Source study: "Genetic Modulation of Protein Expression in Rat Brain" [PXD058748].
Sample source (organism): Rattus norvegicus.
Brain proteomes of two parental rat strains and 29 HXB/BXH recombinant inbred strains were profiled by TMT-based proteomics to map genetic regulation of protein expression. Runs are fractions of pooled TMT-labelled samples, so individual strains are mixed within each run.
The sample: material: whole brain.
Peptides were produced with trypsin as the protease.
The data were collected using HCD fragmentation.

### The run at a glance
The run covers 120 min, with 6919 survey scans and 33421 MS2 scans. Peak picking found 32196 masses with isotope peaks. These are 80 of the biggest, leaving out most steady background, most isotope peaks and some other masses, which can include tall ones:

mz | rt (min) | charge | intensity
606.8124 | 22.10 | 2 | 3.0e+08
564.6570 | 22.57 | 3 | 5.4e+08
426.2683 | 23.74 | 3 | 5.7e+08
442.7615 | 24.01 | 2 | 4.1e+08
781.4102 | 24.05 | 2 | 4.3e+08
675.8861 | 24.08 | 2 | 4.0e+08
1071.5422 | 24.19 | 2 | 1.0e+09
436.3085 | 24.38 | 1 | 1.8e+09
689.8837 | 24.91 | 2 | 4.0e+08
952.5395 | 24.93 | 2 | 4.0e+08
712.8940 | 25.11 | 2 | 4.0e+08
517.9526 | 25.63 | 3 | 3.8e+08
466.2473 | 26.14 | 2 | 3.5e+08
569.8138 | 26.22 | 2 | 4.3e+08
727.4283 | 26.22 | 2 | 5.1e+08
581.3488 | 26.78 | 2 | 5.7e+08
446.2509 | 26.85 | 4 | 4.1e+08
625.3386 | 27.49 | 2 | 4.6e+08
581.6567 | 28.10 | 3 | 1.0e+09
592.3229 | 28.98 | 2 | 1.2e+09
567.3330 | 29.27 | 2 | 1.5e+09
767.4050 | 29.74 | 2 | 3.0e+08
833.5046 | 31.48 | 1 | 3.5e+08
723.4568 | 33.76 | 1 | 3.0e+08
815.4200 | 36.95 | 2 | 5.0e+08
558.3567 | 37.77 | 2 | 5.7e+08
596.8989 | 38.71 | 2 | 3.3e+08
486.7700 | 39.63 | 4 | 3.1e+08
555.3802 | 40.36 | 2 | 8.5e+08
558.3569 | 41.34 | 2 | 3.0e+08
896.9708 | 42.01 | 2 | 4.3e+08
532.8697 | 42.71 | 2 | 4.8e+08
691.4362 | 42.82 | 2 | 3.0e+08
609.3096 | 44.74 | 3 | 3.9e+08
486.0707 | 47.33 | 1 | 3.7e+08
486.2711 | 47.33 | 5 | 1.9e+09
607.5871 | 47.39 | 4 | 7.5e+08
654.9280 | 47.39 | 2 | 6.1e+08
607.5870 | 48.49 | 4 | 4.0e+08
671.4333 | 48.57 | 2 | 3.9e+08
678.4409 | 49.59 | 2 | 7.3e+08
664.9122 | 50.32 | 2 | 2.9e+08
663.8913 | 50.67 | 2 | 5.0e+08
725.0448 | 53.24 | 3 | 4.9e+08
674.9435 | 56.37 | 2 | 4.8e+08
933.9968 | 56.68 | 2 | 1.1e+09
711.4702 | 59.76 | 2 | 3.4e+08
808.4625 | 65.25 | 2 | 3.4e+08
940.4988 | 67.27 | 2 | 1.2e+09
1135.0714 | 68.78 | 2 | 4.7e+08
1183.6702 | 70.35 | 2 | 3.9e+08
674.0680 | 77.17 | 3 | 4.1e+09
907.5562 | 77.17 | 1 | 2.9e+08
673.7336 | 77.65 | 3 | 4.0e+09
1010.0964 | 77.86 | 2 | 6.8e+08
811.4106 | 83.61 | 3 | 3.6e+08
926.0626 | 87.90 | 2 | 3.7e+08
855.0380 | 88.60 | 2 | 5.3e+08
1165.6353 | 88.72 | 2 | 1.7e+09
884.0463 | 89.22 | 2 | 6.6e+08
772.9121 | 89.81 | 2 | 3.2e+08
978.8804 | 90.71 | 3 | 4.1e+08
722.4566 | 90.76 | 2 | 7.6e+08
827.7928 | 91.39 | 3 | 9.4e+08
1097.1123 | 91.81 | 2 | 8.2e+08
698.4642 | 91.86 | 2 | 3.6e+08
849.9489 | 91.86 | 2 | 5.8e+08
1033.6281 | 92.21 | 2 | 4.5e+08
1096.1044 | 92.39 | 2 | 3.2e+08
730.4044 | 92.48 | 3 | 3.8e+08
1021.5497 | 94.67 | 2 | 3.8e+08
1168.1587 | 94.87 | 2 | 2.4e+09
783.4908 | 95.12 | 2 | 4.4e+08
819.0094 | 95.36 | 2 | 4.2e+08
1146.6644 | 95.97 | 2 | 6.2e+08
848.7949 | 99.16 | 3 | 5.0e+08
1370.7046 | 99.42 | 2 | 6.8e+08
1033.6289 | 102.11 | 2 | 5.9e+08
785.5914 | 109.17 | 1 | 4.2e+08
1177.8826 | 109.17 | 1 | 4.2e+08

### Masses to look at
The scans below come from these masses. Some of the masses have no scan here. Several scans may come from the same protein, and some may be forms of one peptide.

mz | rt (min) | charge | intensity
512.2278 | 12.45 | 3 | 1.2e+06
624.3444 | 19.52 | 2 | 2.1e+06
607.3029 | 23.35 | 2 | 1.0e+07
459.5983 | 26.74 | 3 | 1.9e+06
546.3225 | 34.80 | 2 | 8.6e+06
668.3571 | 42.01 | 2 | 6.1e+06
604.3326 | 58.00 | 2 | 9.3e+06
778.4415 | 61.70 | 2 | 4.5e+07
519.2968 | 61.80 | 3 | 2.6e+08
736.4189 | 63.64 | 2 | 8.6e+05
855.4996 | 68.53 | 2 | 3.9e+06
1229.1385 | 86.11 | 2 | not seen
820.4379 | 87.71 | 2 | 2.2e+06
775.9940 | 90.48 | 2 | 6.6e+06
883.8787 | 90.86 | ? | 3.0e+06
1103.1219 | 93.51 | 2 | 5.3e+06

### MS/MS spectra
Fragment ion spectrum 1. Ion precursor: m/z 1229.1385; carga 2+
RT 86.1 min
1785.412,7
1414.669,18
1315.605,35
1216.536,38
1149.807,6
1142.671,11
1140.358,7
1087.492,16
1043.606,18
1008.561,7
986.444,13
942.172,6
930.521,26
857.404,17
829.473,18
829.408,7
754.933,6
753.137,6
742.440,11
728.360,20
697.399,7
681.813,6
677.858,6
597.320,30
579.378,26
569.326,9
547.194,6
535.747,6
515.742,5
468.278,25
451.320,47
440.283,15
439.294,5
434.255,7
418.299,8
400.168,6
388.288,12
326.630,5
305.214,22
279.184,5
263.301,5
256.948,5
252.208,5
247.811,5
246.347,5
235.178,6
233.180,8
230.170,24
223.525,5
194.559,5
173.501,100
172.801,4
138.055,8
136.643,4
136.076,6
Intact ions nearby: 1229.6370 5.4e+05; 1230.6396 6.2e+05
Proposed peptide: [TMTpro]-YEMEETEVVITSYQK[TMTpro], very strong, 99%
Assigned peaks: 136.076 is imm. Y, 305.214 is cleaved tag, 440.283 is a1, 451.320 is y1, 468.278 is b1, 569.326 is a2, 579.378 is y2, 597.320 is b2, 728.360 is b3, 742.440 is y3, 829.408 is a4, 829.473 is y4, 857.404 is b4, 930.521 is y5, 986.444 is b5, 1043.606 is y6, 1087.492 is b6, 1142.671 is y7, 1216.536 is b7, 1315.605 is b8, 1414.669 is b9

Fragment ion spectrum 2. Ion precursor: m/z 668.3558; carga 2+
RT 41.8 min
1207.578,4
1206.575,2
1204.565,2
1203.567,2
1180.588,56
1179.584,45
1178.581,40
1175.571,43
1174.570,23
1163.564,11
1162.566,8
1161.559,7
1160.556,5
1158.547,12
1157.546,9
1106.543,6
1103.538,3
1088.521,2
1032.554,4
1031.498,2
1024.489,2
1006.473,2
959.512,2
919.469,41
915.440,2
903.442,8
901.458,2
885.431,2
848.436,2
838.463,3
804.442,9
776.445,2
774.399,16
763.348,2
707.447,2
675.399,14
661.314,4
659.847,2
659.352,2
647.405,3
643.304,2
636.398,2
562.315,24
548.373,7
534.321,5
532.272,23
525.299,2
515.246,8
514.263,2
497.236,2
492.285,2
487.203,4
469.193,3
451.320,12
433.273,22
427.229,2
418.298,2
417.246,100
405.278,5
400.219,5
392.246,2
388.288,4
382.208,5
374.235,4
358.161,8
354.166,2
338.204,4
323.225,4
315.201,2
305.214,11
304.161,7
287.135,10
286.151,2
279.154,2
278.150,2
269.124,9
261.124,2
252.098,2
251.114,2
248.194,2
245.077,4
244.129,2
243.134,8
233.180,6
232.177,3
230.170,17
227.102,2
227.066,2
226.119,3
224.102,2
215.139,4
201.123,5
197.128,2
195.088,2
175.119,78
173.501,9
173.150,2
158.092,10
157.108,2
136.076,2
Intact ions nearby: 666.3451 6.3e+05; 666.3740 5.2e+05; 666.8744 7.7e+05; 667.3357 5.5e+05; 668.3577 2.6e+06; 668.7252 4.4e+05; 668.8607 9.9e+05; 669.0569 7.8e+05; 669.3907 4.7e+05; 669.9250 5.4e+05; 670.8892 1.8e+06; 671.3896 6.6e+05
Proposed peptide: [TMTpro]-QELEDLER, very strong, 99%
Assigned peaks: 157.108 is y1-H2O, 158.092 is y1-NH3, 175.119 is y1, 215.139 is EL-CO internal, 227.066 is ED-H2O internal, 243.134 is EL internal, 245.077 is ED internal, 286.151 is y2-H2O, 287.135 is y2-NH3, 304.161 is y2, 305.214 is cleaved tag, 358.161 is LED internal, 400.219 is y3-NH3, 405.278 is a1, 417.246 is y3, 433.273 is b1, 487.203 is ELED internal, 514.263 is y4-H2O, 515.246 is y4-NH3, 532.272 is y4, 534.321 is a2, 562.315 is b2, 643.304 is y5-H2O, 647.405 is a3, 659.352 is prec-H2O++, 659.847 is prec-NH3++, 661.314 is y5, 675.399 is b3, 774.399 is y6, 776.445 is a4, 804.442 is b4, 885.431 is y7-H2O, 901.458 is b5-H2O, 903.442 is y7, 919.469 is b5, 1032.554 is b6

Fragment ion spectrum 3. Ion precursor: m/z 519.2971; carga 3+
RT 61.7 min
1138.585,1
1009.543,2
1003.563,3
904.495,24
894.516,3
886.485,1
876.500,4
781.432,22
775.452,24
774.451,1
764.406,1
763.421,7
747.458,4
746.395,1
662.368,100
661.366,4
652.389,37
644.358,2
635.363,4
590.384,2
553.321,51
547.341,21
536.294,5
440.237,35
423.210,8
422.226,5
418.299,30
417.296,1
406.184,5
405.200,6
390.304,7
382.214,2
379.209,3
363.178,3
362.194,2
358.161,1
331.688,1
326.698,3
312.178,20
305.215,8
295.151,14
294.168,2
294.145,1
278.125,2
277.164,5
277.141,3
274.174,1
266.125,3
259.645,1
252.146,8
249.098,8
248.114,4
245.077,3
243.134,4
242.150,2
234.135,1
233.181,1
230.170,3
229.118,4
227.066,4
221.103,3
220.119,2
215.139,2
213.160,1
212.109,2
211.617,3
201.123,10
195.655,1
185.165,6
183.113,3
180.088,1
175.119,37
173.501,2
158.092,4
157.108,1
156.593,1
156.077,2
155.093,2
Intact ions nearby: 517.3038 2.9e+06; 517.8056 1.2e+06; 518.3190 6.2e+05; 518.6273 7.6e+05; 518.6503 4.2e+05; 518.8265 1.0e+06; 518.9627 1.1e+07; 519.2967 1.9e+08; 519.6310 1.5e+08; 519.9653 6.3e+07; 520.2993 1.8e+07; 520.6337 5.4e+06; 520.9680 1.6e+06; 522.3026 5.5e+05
Proposed peptide: [TMTpro]-LEDLEVIQHR, very strong, 99%
Assigned peaks: 156.593 is y2++, 157.108 is y1-H2O, 158.092 is y1-NH3, 175.119 is y1, 185.165 is VI-CO internal, 201.123 is DL-CO internal, 212.109 is y3-NH3++, 213.160 is VI internal, 215.139 is LE-CO internal, 227.066 is ED-H2O internal, 229.118 is DL internal, 242.150 is IQ internal, 243.134 is LE internal, 245.077 is ED internal, 266.125 is QH internal, 277.164 is y4++, 294.168 is y2-H2O, 295.151 is y2-NH3, 305.215 is cleaved tag, 312.178 is y2, 326.698 is y5++, 358.161 is EDL internal, 379.209 is IQH internal, 382.214 is y6-H2O++, 390.304 is a1, 418.299 is b1, 422.226 is y3-H2O, 423.210 is y3-NH3, 440.237 is y3, 536.294 is y4-NH3, 547.341 is b2, 553.321 is y4, 635.363 is y5-NH3, 644.358 is b3-H2O, 652.389 is y5, 662.368 is b3, 747.458 is a4, 763.421 is y6-H2O, 764.406 is y6-NH3, 775.452 is b4, 781.432 is y6, 876.500 is y7-H2O, 886.485 is b5-H2O, 894.516 is y7, 904.495 is b5, 1003.563 is b6, 1009.543 is y8, 1138.585 is y9

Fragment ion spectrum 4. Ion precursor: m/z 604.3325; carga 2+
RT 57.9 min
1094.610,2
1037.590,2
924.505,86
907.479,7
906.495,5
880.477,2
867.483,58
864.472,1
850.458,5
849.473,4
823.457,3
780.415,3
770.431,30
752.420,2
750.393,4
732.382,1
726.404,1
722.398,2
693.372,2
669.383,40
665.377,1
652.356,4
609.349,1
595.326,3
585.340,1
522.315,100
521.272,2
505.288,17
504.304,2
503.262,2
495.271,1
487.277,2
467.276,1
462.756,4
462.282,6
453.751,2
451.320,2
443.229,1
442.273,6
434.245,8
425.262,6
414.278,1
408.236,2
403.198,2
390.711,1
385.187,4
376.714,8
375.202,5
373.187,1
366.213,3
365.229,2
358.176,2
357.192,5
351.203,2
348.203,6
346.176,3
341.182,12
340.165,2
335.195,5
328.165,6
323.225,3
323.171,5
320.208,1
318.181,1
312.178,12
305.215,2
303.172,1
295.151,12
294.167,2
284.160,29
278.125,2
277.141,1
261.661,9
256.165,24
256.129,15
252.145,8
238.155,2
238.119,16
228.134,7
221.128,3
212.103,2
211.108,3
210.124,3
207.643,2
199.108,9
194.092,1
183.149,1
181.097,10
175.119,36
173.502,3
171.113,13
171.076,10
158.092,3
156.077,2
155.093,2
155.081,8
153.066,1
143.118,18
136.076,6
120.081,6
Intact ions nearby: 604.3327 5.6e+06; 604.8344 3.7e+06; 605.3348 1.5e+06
Proposed peptide: [Acetyl]-AGLGPTFPLHR, very strong, 99%
Assigned peaks: 120.081 is imm. F, 143.118 is GL-CO internal, 153.066 is b2-H2O, 155.081 is GP internal, 158.092 is y1-NH3, 171.076 is b2, 171.113 is GL internal, 175.119 is y1, 181.097 is PT-H2O internal, 199.108 is PT internal, 228.134 is GLG internal, 238.119 is GPT-H2O internal, 256.129 is GPT internal, 256.165 is a3, 284.160 is b3, 294.167 is y2-H2O, 295.151 is y2-NH3, 312.178 is y2, 323.171 is b4-H2O, 328.165 is PTF-H2O internal, 335.195 is y5++, 341.182 is b4, 346.176 is PTF internal, 348.203 is PLH internal, 376.714 is y6-H2O++, 403.198 is GPTF internal, 408.236 is y3-NH3, 425.262 is y3, 434.245 is y7++, 443.229 is PTFP internal, 453.751 is y8-H2O++, 462.756 is y8++, 495.271 is FPLH internal, 504.304 is y4-H2O, 505.288 is y4-NH3, 521.272 is b6-H2O, 522.315 is y4, 595.326 is prec-H2O++, 652.356 is y5-NH3, 669.383 is y5, 693.372 is PTFPLH internal, 752.420 is y6-H2O, 770.431 is y6, 849.473 is y7-H2O, 850.458 is y7-NH3, 867.483 is y7, 906.495 is y8-H2O, 907.479 is y8-NH3, 924.505 is y8, 1037.590 is y9, 1094.610 is y10

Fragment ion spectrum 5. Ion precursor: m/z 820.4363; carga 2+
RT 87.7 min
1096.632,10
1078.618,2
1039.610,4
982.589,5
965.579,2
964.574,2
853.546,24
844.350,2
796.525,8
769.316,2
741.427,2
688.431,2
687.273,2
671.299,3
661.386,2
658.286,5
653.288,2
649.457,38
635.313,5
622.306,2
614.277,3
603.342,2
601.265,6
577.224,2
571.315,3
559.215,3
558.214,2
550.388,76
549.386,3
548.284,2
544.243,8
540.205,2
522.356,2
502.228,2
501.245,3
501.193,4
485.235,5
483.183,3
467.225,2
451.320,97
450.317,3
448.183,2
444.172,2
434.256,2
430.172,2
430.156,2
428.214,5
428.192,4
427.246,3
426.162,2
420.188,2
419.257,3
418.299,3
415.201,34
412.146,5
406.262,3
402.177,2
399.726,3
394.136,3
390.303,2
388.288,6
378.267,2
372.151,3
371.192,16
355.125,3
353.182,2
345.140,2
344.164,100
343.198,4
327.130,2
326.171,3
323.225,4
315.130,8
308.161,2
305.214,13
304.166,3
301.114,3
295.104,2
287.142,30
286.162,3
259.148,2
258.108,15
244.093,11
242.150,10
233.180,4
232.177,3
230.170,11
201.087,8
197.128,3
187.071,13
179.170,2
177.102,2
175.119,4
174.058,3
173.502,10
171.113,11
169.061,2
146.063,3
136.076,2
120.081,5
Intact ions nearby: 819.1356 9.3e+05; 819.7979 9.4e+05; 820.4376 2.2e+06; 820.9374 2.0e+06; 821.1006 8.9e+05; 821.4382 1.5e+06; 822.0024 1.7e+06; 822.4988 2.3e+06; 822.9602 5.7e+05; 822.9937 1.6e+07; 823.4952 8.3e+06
Proposed peptide: [Acetyl]-MLGAEGGEGFVVK[TMTpro], very strong, 99%
Assigned peaks: 120.081 is imm. F, 146.063 is a1, 169.061 is EG-H2O internal, 171.113 is LG internal, 174.058 is b1, 187.071 is EG internal, 201.087 is AE internal, 242.150 is LGA internal, 244.093 is EGG internal, 258.108 is GAE internal, 259.148 is a2, 287.142 is b2, 301.114 is GGEG internal, 304.166 is GFV internal, 305.214 is cleaved tag, 315.130 is GAEG internal, 344.164 is b3, 371.192 is LGAE internal, 415.201 is b4, 451.320 is y1, 544.243 is b5, 550.388 is y2, 601.265 is b6, 649.457 is y3, 658.286 is b7, 769.316 is b8-H2O, 796.525 is y4, 844.350 is b9, 853.546 is y5, 964.574 is y6-H2O, 982.589 is y6, 1039.610 is y7, 1078.618 is y8-H2O, 1096.632 is y8

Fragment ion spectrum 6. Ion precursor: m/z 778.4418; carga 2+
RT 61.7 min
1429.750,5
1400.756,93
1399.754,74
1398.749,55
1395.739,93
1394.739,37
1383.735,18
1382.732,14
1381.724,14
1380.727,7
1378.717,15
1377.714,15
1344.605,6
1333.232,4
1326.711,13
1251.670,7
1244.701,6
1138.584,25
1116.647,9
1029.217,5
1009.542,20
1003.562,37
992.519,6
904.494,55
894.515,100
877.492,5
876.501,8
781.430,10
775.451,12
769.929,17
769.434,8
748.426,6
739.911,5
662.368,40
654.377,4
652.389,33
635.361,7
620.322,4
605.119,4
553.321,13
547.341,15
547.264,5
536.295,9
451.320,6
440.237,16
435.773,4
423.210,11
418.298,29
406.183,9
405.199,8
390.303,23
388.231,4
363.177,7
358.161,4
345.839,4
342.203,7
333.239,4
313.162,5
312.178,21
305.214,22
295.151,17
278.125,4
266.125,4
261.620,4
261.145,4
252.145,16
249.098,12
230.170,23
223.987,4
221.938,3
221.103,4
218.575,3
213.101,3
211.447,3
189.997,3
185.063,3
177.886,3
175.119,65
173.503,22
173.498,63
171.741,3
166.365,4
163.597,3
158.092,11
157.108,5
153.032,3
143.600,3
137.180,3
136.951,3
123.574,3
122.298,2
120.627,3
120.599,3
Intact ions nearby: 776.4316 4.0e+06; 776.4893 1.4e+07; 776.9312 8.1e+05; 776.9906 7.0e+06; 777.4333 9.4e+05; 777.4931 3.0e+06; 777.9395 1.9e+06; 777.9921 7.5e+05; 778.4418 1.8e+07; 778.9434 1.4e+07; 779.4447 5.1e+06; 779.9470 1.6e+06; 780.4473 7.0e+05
The same neutral mass as scan 3, at another charge and at about the same time. Recurring here: scan 3's y2, y3, y4, y5, y6, y7, y8 and y9.
Proposed peptide: [TMTpro]-LEDLEVIQHR, very strong, 99%
Assigned peaks: 157.108 is y1-H2O, 158.092 is y1-NH3, 175.119 is y1, 266.125 is QH internal, 295.151 is y2-NH3, 305.214 is cleaved tag, 312.178 is y2, 342.203 is LEV internal, 358.161 is EDL internal, 390.303 is a1, 418.298 is b1, 423.210 is y3-NH3, 440.237 is y3, 536.295 is y4-NH3, 547.341 is b2, 553.321 is y4, 635.361 is y5-NH3, 652.389 is y5, 662.368 is b3, 769.434 is prec-H2O++, 769.929 is prec-NH3++, 775.451 is b4, 781.430 is y6, 876.501 is y7-H2O, 877.492 is y7-NH3, 894.515 is y7, 904.494 is b5, 992.519 is y8-NH3, 1003.562 is b6, 1009.542 is y8, 1116.647 is b7, 1138.584 is y9, 1244.701 is b8

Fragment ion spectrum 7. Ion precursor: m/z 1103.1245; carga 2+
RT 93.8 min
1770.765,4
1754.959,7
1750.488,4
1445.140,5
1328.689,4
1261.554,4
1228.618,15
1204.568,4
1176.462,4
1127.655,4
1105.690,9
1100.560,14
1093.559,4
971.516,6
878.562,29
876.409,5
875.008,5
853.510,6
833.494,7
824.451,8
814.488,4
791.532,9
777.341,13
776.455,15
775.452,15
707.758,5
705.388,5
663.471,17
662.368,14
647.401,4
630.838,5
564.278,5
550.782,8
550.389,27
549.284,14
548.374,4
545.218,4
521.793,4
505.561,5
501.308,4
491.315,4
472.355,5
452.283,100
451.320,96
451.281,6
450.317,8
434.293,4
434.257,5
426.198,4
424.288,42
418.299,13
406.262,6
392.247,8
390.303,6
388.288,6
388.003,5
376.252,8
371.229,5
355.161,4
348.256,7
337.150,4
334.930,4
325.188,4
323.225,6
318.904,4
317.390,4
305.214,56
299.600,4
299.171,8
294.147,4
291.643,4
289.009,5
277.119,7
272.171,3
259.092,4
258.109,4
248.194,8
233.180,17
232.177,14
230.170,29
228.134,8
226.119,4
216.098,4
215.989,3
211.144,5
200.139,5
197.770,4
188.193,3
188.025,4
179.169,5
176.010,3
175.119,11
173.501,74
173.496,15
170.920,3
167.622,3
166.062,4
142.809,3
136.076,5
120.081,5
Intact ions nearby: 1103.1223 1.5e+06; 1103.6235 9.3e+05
Proposed peptide: [TMTpro]-FPSSTFEQVSQLVK[TMTpro], very strong, 99%
Assigned peaks: 120.081 is imm. F, 305.214 is cleaved tag, 424.288 is a1, 434.293 is y1-NH3, 451.320 is y1, 452.283 is b1, 550.389 is y2, 663.471 is y3, 705.388 is b4-H2O, 791.532 is y4, 824.451 is b5, 878.562 is y5, 971.516 is b6, 1100.560 is b7, 1105.690 is y7, 1228.618 is b8

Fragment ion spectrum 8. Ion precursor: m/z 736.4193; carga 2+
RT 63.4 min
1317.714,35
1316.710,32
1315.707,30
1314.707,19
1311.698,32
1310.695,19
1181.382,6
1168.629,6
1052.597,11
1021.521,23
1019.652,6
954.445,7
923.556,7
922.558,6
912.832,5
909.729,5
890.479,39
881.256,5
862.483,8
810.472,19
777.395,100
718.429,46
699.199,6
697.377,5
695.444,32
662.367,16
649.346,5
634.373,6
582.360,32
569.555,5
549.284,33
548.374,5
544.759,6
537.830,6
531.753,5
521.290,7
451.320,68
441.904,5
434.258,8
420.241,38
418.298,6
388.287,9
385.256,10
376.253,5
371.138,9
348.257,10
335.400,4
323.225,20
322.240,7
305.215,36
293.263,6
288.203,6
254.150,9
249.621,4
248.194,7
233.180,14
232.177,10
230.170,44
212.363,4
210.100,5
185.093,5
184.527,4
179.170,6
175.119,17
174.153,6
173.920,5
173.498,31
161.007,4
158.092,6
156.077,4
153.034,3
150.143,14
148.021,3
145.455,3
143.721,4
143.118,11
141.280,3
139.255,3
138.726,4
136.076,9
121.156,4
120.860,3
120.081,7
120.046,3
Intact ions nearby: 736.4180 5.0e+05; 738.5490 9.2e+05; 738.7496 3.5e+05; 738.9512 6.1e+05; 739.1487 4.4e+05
Proposed peptide: [TMTpro]-DELDIMK[TMTpro], very strong, 99%
Assigned peaks: 305.215 is cleaved tag, 420.241 is b1, 451.320 is y1, 521.290 is a2, 549.284 is b2, 582.360 is y2, 634.373 is a3, 662.367 is b3, 695.444 is y3, 777.395 is b4, 810.472 is y4, 862.483 is a5, 890.479 is b5, 923.556 is y5, 1021.521 is b6, 1052.597 is y6

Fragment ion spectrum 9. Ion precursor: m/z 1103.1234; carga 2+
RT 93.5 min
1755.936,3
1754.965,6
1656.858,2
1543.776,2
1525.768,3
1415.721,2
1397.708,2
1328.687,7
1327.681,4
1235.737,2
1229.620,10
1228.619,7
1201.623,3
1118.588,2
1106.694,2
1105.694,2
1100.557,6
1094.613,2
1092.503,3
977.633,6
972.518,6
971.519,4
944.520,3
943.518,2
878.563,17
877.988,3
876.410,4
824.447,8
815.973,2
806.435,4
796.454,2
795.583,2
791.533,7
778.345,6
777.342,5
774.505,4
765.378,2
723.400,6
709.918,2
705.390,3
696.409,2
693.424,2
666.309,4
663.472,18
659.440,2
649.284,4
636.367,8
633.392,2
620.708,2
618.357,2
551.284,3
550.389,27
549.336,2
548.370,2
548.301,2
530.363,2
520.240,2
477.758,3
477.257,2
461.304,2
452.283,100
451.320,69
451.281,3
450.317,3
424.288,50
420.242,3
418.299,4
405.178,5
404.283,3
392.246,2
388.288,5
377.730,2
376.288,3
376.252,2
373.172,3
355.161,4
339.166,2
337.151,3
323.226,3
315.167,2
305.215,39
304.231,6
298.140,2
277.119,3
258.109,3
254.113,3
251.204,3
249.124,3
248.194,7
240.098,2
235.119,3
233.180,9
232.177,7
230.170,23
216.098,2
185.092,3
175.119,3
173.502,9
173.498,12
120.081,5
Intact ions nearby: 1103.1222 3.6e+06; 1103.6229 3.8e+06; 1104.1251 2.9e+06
Same precursor as scan 7 and at about the same time. The peaks in common include scan 7's b7, b8, y1, y2, y3, y4, y5 and y7.
Proposed peptide: [TMTpro]-FPSSTFEQVSQLVK[TMTpro], very strong, 99%
Assigned peaks: 120.081 is imm. F, 185.092 is PS internal, 216.098 is SQ internal, 240.098 is EQ-H2O internal, 249.124 is TF internal, 258.109 is EQ internal, 277.119 is FE internal, 305.215 is cleaved tag, 315.167 is QVS internal, 373.172 is PSST internal, 405.178 is FEQ internal, 424.288 is a1, 451.320 is y1, 452.283 is b1, 520.240 is PSSTF internal, 549.336 is b2, 550.389 is y2, 618.357 is b3-H2O, 636.367 is b3, 649.284 is PSSTFE internal, 663.472 is y3, 705.390 is b4-H2O, 723.400 is b4, 774.505 is y4-NH3, 791.533 is y4, 796.454 is a5, 806.435 is b5-H2O, 824.447 is b5, 878.563 is y5, 943.518 is a6, 944.520 is a6 iso1, 971.519 is b6, 977.633 is y6, 1094.613 is prec-NH3++, 1100.557 is b7, 1105.694 is y7, 1106.694 is y7 iso1, 1228.619 is b8, 1229.620 is b8 iso1, 1327.681 is b9

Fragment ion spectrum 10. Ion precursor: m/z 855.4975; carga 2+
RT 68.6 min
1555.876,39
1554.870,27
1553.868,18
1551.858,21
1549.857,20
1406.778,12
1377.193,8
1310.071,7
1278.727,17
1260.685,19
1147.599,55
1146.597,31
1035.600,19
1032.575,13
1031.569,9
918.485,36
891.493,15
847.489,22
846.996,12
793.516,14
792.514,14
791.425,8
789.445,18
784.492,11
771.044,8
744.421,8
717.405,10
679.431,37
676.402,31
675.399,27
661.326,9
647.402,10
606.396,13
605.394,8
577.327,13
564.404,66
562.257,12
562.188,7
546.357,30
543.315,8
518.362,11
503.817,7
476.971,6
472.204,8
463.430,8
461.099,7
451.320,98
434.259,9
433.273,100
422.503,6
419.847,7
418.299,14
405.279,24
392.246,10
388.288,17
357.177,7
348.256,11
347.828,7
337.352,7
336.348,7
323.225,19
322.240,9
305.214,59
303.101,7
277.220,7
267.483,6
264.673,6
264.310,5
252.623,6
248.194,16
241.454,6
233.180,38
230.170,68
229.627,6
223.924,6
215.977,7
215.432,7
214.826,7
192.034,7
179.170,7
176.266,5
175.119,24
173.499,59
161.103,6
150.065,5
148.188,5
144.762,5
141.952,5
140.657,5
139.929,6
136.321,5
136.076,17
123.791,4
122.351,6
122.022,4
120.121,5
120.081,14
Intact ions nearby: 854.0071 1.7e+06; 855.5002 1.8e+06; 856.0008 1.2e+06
Proposed peptide: [TMTpro]-QLENELDLK[TMTpro], very strong, 99%
Assigned peaks: 305.214 is cleaved tag, 357.177 is LEN internal, 405.279 is a1, 433.273 is b1, 451.320 is y1, 472.204 is NELD internal, 518.362 is a2, 546.357 is b2, 564.404 is y2, 647.402 is a3, 675.399 is b3, 679.431 is y3, 789.445 is b4, 792.514 is y4, 793.516 is y4 iso1, 918.485 is b5, 1031.569 is b6, 1035.600 is y6, 1146.597 is b7

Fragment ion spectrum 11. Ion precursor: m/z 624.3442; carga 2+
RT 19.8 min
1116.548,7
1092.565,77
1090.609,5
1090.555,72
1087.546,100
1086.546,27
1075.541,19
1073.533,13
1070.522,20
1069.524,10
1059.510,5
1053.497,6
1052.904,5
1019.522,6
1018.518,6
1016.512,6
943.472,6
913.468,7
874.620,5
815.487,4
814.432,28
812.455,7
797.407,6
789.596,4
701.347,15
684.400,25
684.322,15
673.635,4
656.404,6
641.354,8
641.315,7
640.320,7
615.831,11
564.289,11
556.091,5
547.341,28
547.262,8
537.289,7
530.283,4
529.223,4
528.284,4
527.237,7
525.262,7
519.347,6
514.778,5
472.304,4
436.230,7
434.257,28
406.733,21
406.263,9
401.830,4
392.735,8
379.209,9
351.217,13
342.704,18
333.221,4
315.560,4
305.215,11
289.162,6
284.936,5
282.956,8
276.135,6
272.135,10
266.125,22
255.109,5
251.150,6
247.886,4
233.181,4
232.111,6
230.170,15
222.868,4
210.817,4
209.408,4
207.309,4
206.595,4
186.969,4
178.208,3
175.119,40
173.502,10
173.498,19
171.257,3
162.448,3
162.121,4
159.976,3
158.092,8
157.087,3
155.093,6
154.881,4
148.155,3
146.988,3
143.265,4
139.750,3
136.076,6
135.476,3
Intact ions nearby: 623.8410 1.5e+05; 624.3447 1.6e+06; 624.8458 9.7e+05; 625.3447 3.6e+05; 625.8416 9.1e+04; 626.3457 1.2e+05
Proposed peptide: [TMTpro]-EIHQFNR, very strong, 99%
Assigned peaks: 158.092 is y1-NH3, 175.119 is y1, 272.135 is y2-NH3, 289.162 is y2, 305.215 is cleaved tag, 379.209 is IHQ internal, 406.263 is a1, 406.733 is b4++, 434.257 is b1, 436.230 is y3, 519.347 is a2, 527.237 is HQFN internal, 528.284 is b6-H2O++, 537.289 is b6++, 547.262 is y4-NH3, 547.341 is b2, 564.289 is y4, 615.831 is prec-NH3++, 656.404 is a3, 684.322 is y5-NH3, 684.400 is b3, 701.347 is y5, 797.407 is y6-NH3, 812.455 is b4, 814.432 is y6

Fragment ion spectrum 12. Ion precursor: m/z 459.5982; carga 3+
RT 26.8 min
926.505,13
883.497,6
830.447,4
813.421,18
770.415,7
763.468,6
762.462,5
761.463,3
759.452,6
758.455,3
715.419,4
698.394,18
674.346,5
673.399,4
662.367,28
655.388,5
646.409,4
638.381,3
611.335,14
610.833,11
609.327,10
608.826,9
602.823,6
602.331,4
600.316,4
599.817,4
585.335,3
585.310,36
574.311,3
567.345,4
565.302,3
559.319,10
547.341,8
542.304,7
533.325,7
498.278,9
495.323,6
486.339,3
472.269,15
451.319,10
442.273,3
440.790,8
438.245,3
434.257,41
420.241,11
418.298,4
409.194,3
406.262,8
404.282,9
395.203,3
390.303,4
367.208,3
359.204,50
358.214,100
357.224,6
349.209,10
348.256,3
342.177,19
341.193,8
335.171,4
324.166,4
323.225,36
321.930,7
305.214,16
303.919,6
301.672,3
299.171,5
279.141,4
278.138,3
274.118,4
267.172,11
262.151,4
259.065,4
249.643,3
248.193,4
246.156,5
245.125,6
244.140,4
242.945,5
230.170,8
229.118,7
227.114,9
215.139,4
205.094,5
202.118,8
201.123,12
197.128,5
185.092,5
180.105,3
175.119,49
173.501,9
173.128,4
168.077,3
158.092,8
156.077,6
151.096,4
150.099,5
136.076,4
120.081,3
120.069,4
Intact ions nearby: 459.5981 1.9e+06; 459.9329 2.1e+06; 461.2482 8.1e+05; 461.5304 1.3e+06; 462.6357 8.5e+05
Proposed peptide: [TMTpro]-EIDLSRPSR, very strong, 99%
Assigned peaks: 158.092 is y1-NH3, 173.128 is LS-CO internal, 175.119 is y1, 180.105 is y3++, 185.092 is PS internal, 201.123 is LS internal, 229.118 is ID internal, 244.140 is y2-H2O, 245.125 is y2-NH3, 249.643 is y4-NH3++, 262.151 is y2, 301.672 is y5++, 305.214 is cleaved tag, 341.193 is y3-H2O, 342.177 is y3-NH3, 349.209 is y6-H2O++, 357.224 is LSR internal, 358.214 is y6++, 359.204 is y3, 406.262 is a1, 434.257 is b1, 472.269 is y8++, 498.278 is y4-NH3, 547.341 is b2, 585.310 is y5-NH3, 602.331 is y5, 662.367 is b3, 698.394 is y6-NH3, 715.419 is y6, 813.421 is y7-NH3, 830.447 is y7, 926.505 is y8-NH3

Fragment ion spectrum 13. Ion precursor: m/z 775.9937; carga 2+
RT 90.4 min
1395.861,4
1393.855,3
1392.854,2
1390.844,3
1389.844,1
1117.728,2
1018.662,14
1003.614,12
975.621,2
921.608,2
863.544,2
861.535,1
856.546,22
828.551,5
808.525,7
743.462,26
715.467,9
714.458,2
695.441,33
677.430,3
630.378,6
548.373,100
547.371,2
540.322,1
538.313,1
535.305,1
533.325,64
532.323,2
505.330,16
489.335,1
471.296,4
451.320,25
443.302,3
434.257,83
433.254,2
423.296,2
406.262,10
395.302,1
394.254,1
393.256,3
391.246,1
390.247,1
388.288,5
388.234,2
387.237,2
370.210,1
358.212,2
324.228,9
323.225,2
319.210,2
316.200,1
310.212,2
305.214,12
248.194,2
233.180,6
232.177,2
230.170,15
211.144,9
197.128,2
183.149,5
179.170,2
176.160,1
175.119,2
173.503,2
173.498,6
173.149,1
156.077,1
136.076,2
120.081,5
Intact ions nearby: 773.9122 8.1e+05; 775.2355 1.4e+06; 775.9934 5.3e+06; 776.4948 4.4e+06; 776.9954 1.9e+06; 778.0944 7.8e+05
Proposed peptide: [TMTpro]-EVPLIFPK[TMTpro], very strong, 99%
Assigned peaks: 120.081 is imm. F, 183.149 is PL-CO internal, 197.128 is VP internal, 211.144 is PL internal, 305.214 is cleaved tag, 310.212 is VPL internal, 324.228 is PLI internal, 358.212 is IFP internal, 406.262 is a1, 423.296 is VPLI internal, 434.257 is b1, 451.320 is y1, 471.296 is PLIF internal, 505.330 is a2, 533.325 is b2, 548.373 is y2, 630.378 is b3, 677.430 is y3-H2O, 695.441 is y3, 715.467 is a4, 743.462 is b4, 808.525 is y4, 828.551 is a5, 856.546 is b5, 921.608 is y5, 975.621 is a6, 1003.614 is b6, 1018.662 is y6, 1117.728 is y7

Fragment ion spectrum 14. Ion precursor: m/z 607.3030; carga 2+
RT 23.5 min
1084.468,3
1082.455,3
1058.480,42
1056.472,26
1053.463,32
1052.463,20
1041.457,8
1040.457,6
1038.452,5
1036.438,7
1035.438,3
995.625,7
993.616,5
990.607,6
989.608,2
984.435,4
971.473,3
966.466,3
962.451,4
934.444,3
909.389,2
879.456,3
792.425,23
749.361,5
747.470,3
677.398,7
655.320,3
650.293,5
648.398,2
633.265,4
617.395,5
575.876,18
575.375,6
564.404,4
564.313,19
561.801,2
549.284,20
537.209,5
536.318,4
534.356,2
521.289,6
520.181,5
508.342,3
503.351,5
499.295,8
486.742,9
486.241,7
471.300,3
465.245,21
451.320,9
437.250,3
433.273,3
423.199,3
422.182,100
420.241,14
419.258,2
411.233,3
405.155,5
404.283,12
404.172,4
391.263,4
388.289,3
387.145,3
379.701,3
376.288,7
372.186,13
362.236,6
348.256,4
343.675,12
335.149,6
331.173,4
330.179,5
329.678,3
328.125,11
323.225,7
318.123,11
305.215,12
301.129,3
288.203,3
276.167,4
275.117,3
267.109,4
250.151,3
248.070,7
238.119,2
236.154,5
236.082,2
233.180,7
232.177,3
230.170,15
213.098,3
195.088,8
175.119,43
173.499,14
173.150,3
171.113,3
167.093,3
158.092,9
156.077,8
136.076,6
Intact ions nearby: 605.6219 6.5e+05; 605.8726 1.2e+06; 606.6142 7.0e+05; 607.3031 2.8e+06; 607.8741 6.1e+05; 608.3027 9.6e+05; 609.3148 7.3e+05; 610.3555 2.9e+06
Proposed peptide: [TMTpro]-C[Carbamidomethyl]VLDSC[Carbamidomethyl]R, very strong, 99%
Assigned peaks: 158.092 is y1-NH3, 175.119 is y1, 305.215 is cleaved tag, 318.123 is y2-NH3, 335.149 is y2, 404.172 is y3-H2O, 405.155 is y3-NH3, 422.182 is y3, 437.250 is a1, 465.245 is b1, 520.181 is y4-NH3, 536.318 is a2, 537.209 is y4, 564.313 is b2, 633.265 is y5-NH3, 650.293 is y5, 677.398 is b3, 749.361 is y6, 792.425 is b4, 879.456 is b5

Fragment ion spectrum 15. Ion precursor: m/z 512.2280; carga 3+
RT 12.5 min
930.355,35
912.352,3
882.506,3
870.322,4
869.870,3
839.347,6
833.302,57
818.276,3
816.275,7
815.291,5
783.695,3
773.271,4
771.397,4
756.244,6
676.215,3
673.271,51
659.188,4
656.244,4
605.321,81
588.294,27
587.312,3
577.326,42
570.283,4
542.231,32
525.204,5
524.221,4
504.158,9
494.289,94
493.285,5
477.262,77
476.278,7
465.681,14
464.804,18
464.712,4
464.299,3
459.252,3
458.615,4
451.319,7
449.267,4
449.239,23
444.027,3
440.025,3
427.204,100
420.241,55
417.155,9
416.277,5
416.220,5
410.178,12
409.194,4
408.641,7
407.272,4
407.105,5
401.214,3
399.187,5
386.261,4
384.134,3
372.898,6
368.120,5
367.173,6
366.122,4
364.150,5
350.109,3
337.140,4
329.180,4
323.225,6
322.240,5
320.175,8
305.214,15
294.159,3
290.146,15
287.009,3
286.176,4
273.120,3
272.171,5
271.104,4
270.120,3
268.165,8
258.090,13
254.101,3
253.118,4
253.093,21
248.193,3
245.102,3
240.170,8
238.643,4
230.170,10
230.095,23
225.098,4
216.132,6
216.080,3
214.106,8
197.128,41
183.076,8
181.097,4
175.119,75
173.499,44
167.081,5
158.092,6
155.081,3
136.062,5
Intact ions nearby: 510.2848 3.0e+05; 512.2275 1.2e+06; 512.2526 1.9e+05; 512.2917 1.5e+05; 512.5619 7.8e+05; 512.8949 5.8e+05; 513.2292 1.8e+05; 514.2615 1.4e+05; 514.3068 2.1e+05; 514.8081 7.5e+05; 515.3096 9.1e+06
Proposed peptide: [TMTpro]-DGQPC[Carbamidomethyl]MDHDR, very strong, 99%
Assigned peaks: 158.092 is y1-NH3, 175.119 is y1, 214.106 is y3++, 225.098 is DH-CO internal, 230.095 is PC[Carbamidomethyl]-CO internal, 253.093 is DH internal, 258.090 is PC[Carbamidomethyl] internal, 273.120 is y2-NH3, 290.146 is y2, 305.214 is cleaved tag, 337.140 is y5++, 368.120 is DHD internal, 384.134 is MDH internal, 407.105 is C[Carbamidomethyl]MD internal, 408.641 is y6-NH3++, 409.194 is y3-H2O, 410.178 is y3-NH3, 417.155 is y6++, 420.241 is b1, 427.204 is y3, 449.267 is a2, 459.252 is b2-H2O, 465.681 is y7++, 477.262 is b2, 504.158 is PC[Carbamidomethyl]MD internal, 524.221 is y4-H2O, 525.204 is y4-NH3, 542.231 is y4, 577.326 is a3, 587.312 is b3-H2O, 588.294 is b3-NH3, 605.321 is b3, 656.244 is y5-NH3, 673.271 is y5, 756.244 is PC[Carbamidomethyl]MDHD internal, 815.291 is y6-H2O, 816.275 is y6-NH3, 833.302 is y6, 912.352 is y7-H2O, 930.355 is y7

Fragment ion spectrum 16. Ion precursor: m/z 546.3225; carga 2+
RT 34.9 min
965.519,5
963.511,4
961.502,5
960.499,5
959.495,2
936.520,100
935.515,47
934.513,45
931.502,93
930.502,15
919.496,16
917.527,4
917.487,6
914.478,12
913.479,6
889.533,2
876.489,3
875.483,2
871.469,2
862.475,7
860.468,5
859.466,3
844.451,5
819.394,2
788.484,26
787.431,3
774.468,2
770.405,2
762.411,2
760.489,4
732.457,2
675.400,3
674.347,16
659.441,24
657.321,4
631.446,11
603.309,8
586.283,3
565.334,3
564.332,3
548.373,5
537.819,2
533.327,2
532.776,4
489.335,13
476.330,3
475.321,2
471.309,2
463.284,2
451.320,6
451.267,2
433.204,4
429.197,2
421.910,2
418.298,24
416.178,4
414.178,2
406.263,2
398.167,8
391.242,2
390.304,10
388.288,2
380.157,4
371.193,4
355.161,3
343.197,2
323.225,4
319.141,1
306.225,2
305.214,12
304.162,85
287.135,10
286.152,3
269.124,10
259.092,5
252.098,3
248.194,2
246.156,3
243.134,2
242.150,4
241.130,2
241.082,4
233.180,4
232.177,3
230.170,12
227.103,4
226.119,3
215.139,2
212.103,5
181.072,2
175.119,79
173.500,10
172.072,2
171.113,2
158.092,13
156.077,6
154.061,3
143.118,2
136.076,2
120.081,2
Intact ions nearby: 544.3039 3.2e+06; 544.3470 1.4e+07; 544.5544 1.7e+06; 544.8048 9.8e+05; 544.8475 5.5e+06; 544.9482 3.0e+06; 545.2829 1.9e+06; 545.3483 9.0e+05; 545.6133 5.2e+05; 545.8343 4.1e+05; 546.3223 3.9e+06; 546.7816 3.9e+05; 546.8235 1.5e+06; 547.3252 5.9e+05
Proposed peptide: [TMTpro]-LAGIEER, very weak, 35%; alternatively other, moderate, 65%
Assigned peaks: 158.092 is y1-NH3, 175.119 is y1, 242.150 is AGI internal, 286.152 is y2-H2O, 287.135 is y2-NH3, 304.162 is y2, 305.214 is cleaved tag, 371.193 is AGIE internal, 390.304 is a1, 416.178 is y3-NH3, 418.298 is b1, 429.197 is GIEE internal, 433.204 is y3, 489.335 is b2, 586.283 is y5-NH3, 603.309 is y5, 631.446 is a4, 657.321 is y6-NH3, 659.441 is b4, 674.347 is y6, 760.489 is a5, 788.484 is b5, 889.533 is a6, 917.527 is b6

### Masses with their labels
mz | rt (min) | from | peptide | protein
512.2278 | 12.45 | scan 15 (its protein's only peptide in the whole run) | [TMTpro]-DGQPC[Carbamidomethyl]MDHDR | Lars1 (rests on one peptide)
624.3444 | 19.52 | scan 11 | [TMTpro]-EIHQFNR | Sptbn1
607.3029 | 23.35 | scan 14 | [TMTpro]-C[Carbamidomethyl]VLDSC[Carbamidomethyl]R | Nfs1
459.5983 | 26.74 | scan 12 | [TMTpro]-EIDLSRPSR | Grin2a
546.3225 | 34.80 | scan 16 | [TMTpro]-LAGIEER (only a guess) | Sptbn1, if the peptide is right
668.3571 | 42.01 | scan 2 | [TMTpro]-QELEDLER | Dickkopf-related protein 3 (Q9ES33)
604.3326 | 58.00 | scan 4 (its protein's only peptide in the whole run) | [Acetyl]-AGLGPTFPLHR | Ankrd13d (rests on one peptide)
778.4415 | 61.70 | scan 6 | [TMTpro]-LEDLEVIQHR | Sptbn1
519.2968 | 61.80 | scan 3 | [TMTpro]-LEDLEVIQHR | Sptbn1
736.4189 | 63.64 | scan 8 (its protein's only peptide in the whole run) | [TMTpro]-DELDIMK[TMTpro] | Trappc6b (rests on one peptide)
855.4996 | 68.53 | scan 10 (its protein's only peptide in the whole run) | [TMTpro]-QLENELDLK[TMTpro] | Gosr1 (rests on one peptide)
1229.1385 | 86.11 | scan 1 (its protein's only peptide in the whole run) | [TMTpro]-YEMEETEVVITSYQK[TMTpro] | Cald1 (rests on one peptide)
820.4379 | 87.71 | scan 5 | [Acetyl]-MLGAEGGEGFVVK[TMTpro] | Hnrnph1
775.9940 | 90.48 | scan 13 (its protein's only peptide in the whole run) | [TMTpro]-EVPLIFPK[TMTpro] | Acot9 (rests on one peptide)
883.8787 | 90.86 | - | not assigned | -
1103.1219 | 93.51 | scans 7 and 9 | [TMTpro]-FPSSTFEQVSQLVK[TMTpro] | Gc

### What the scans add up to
- Scans 3, 6 and 11: 2 peptides of Spectrin beta chain (Sptbn1, A6JQC5). These scans cover residues 881-890 and 1486-1492 of its 2363 residues. Scan 16 may belong here too.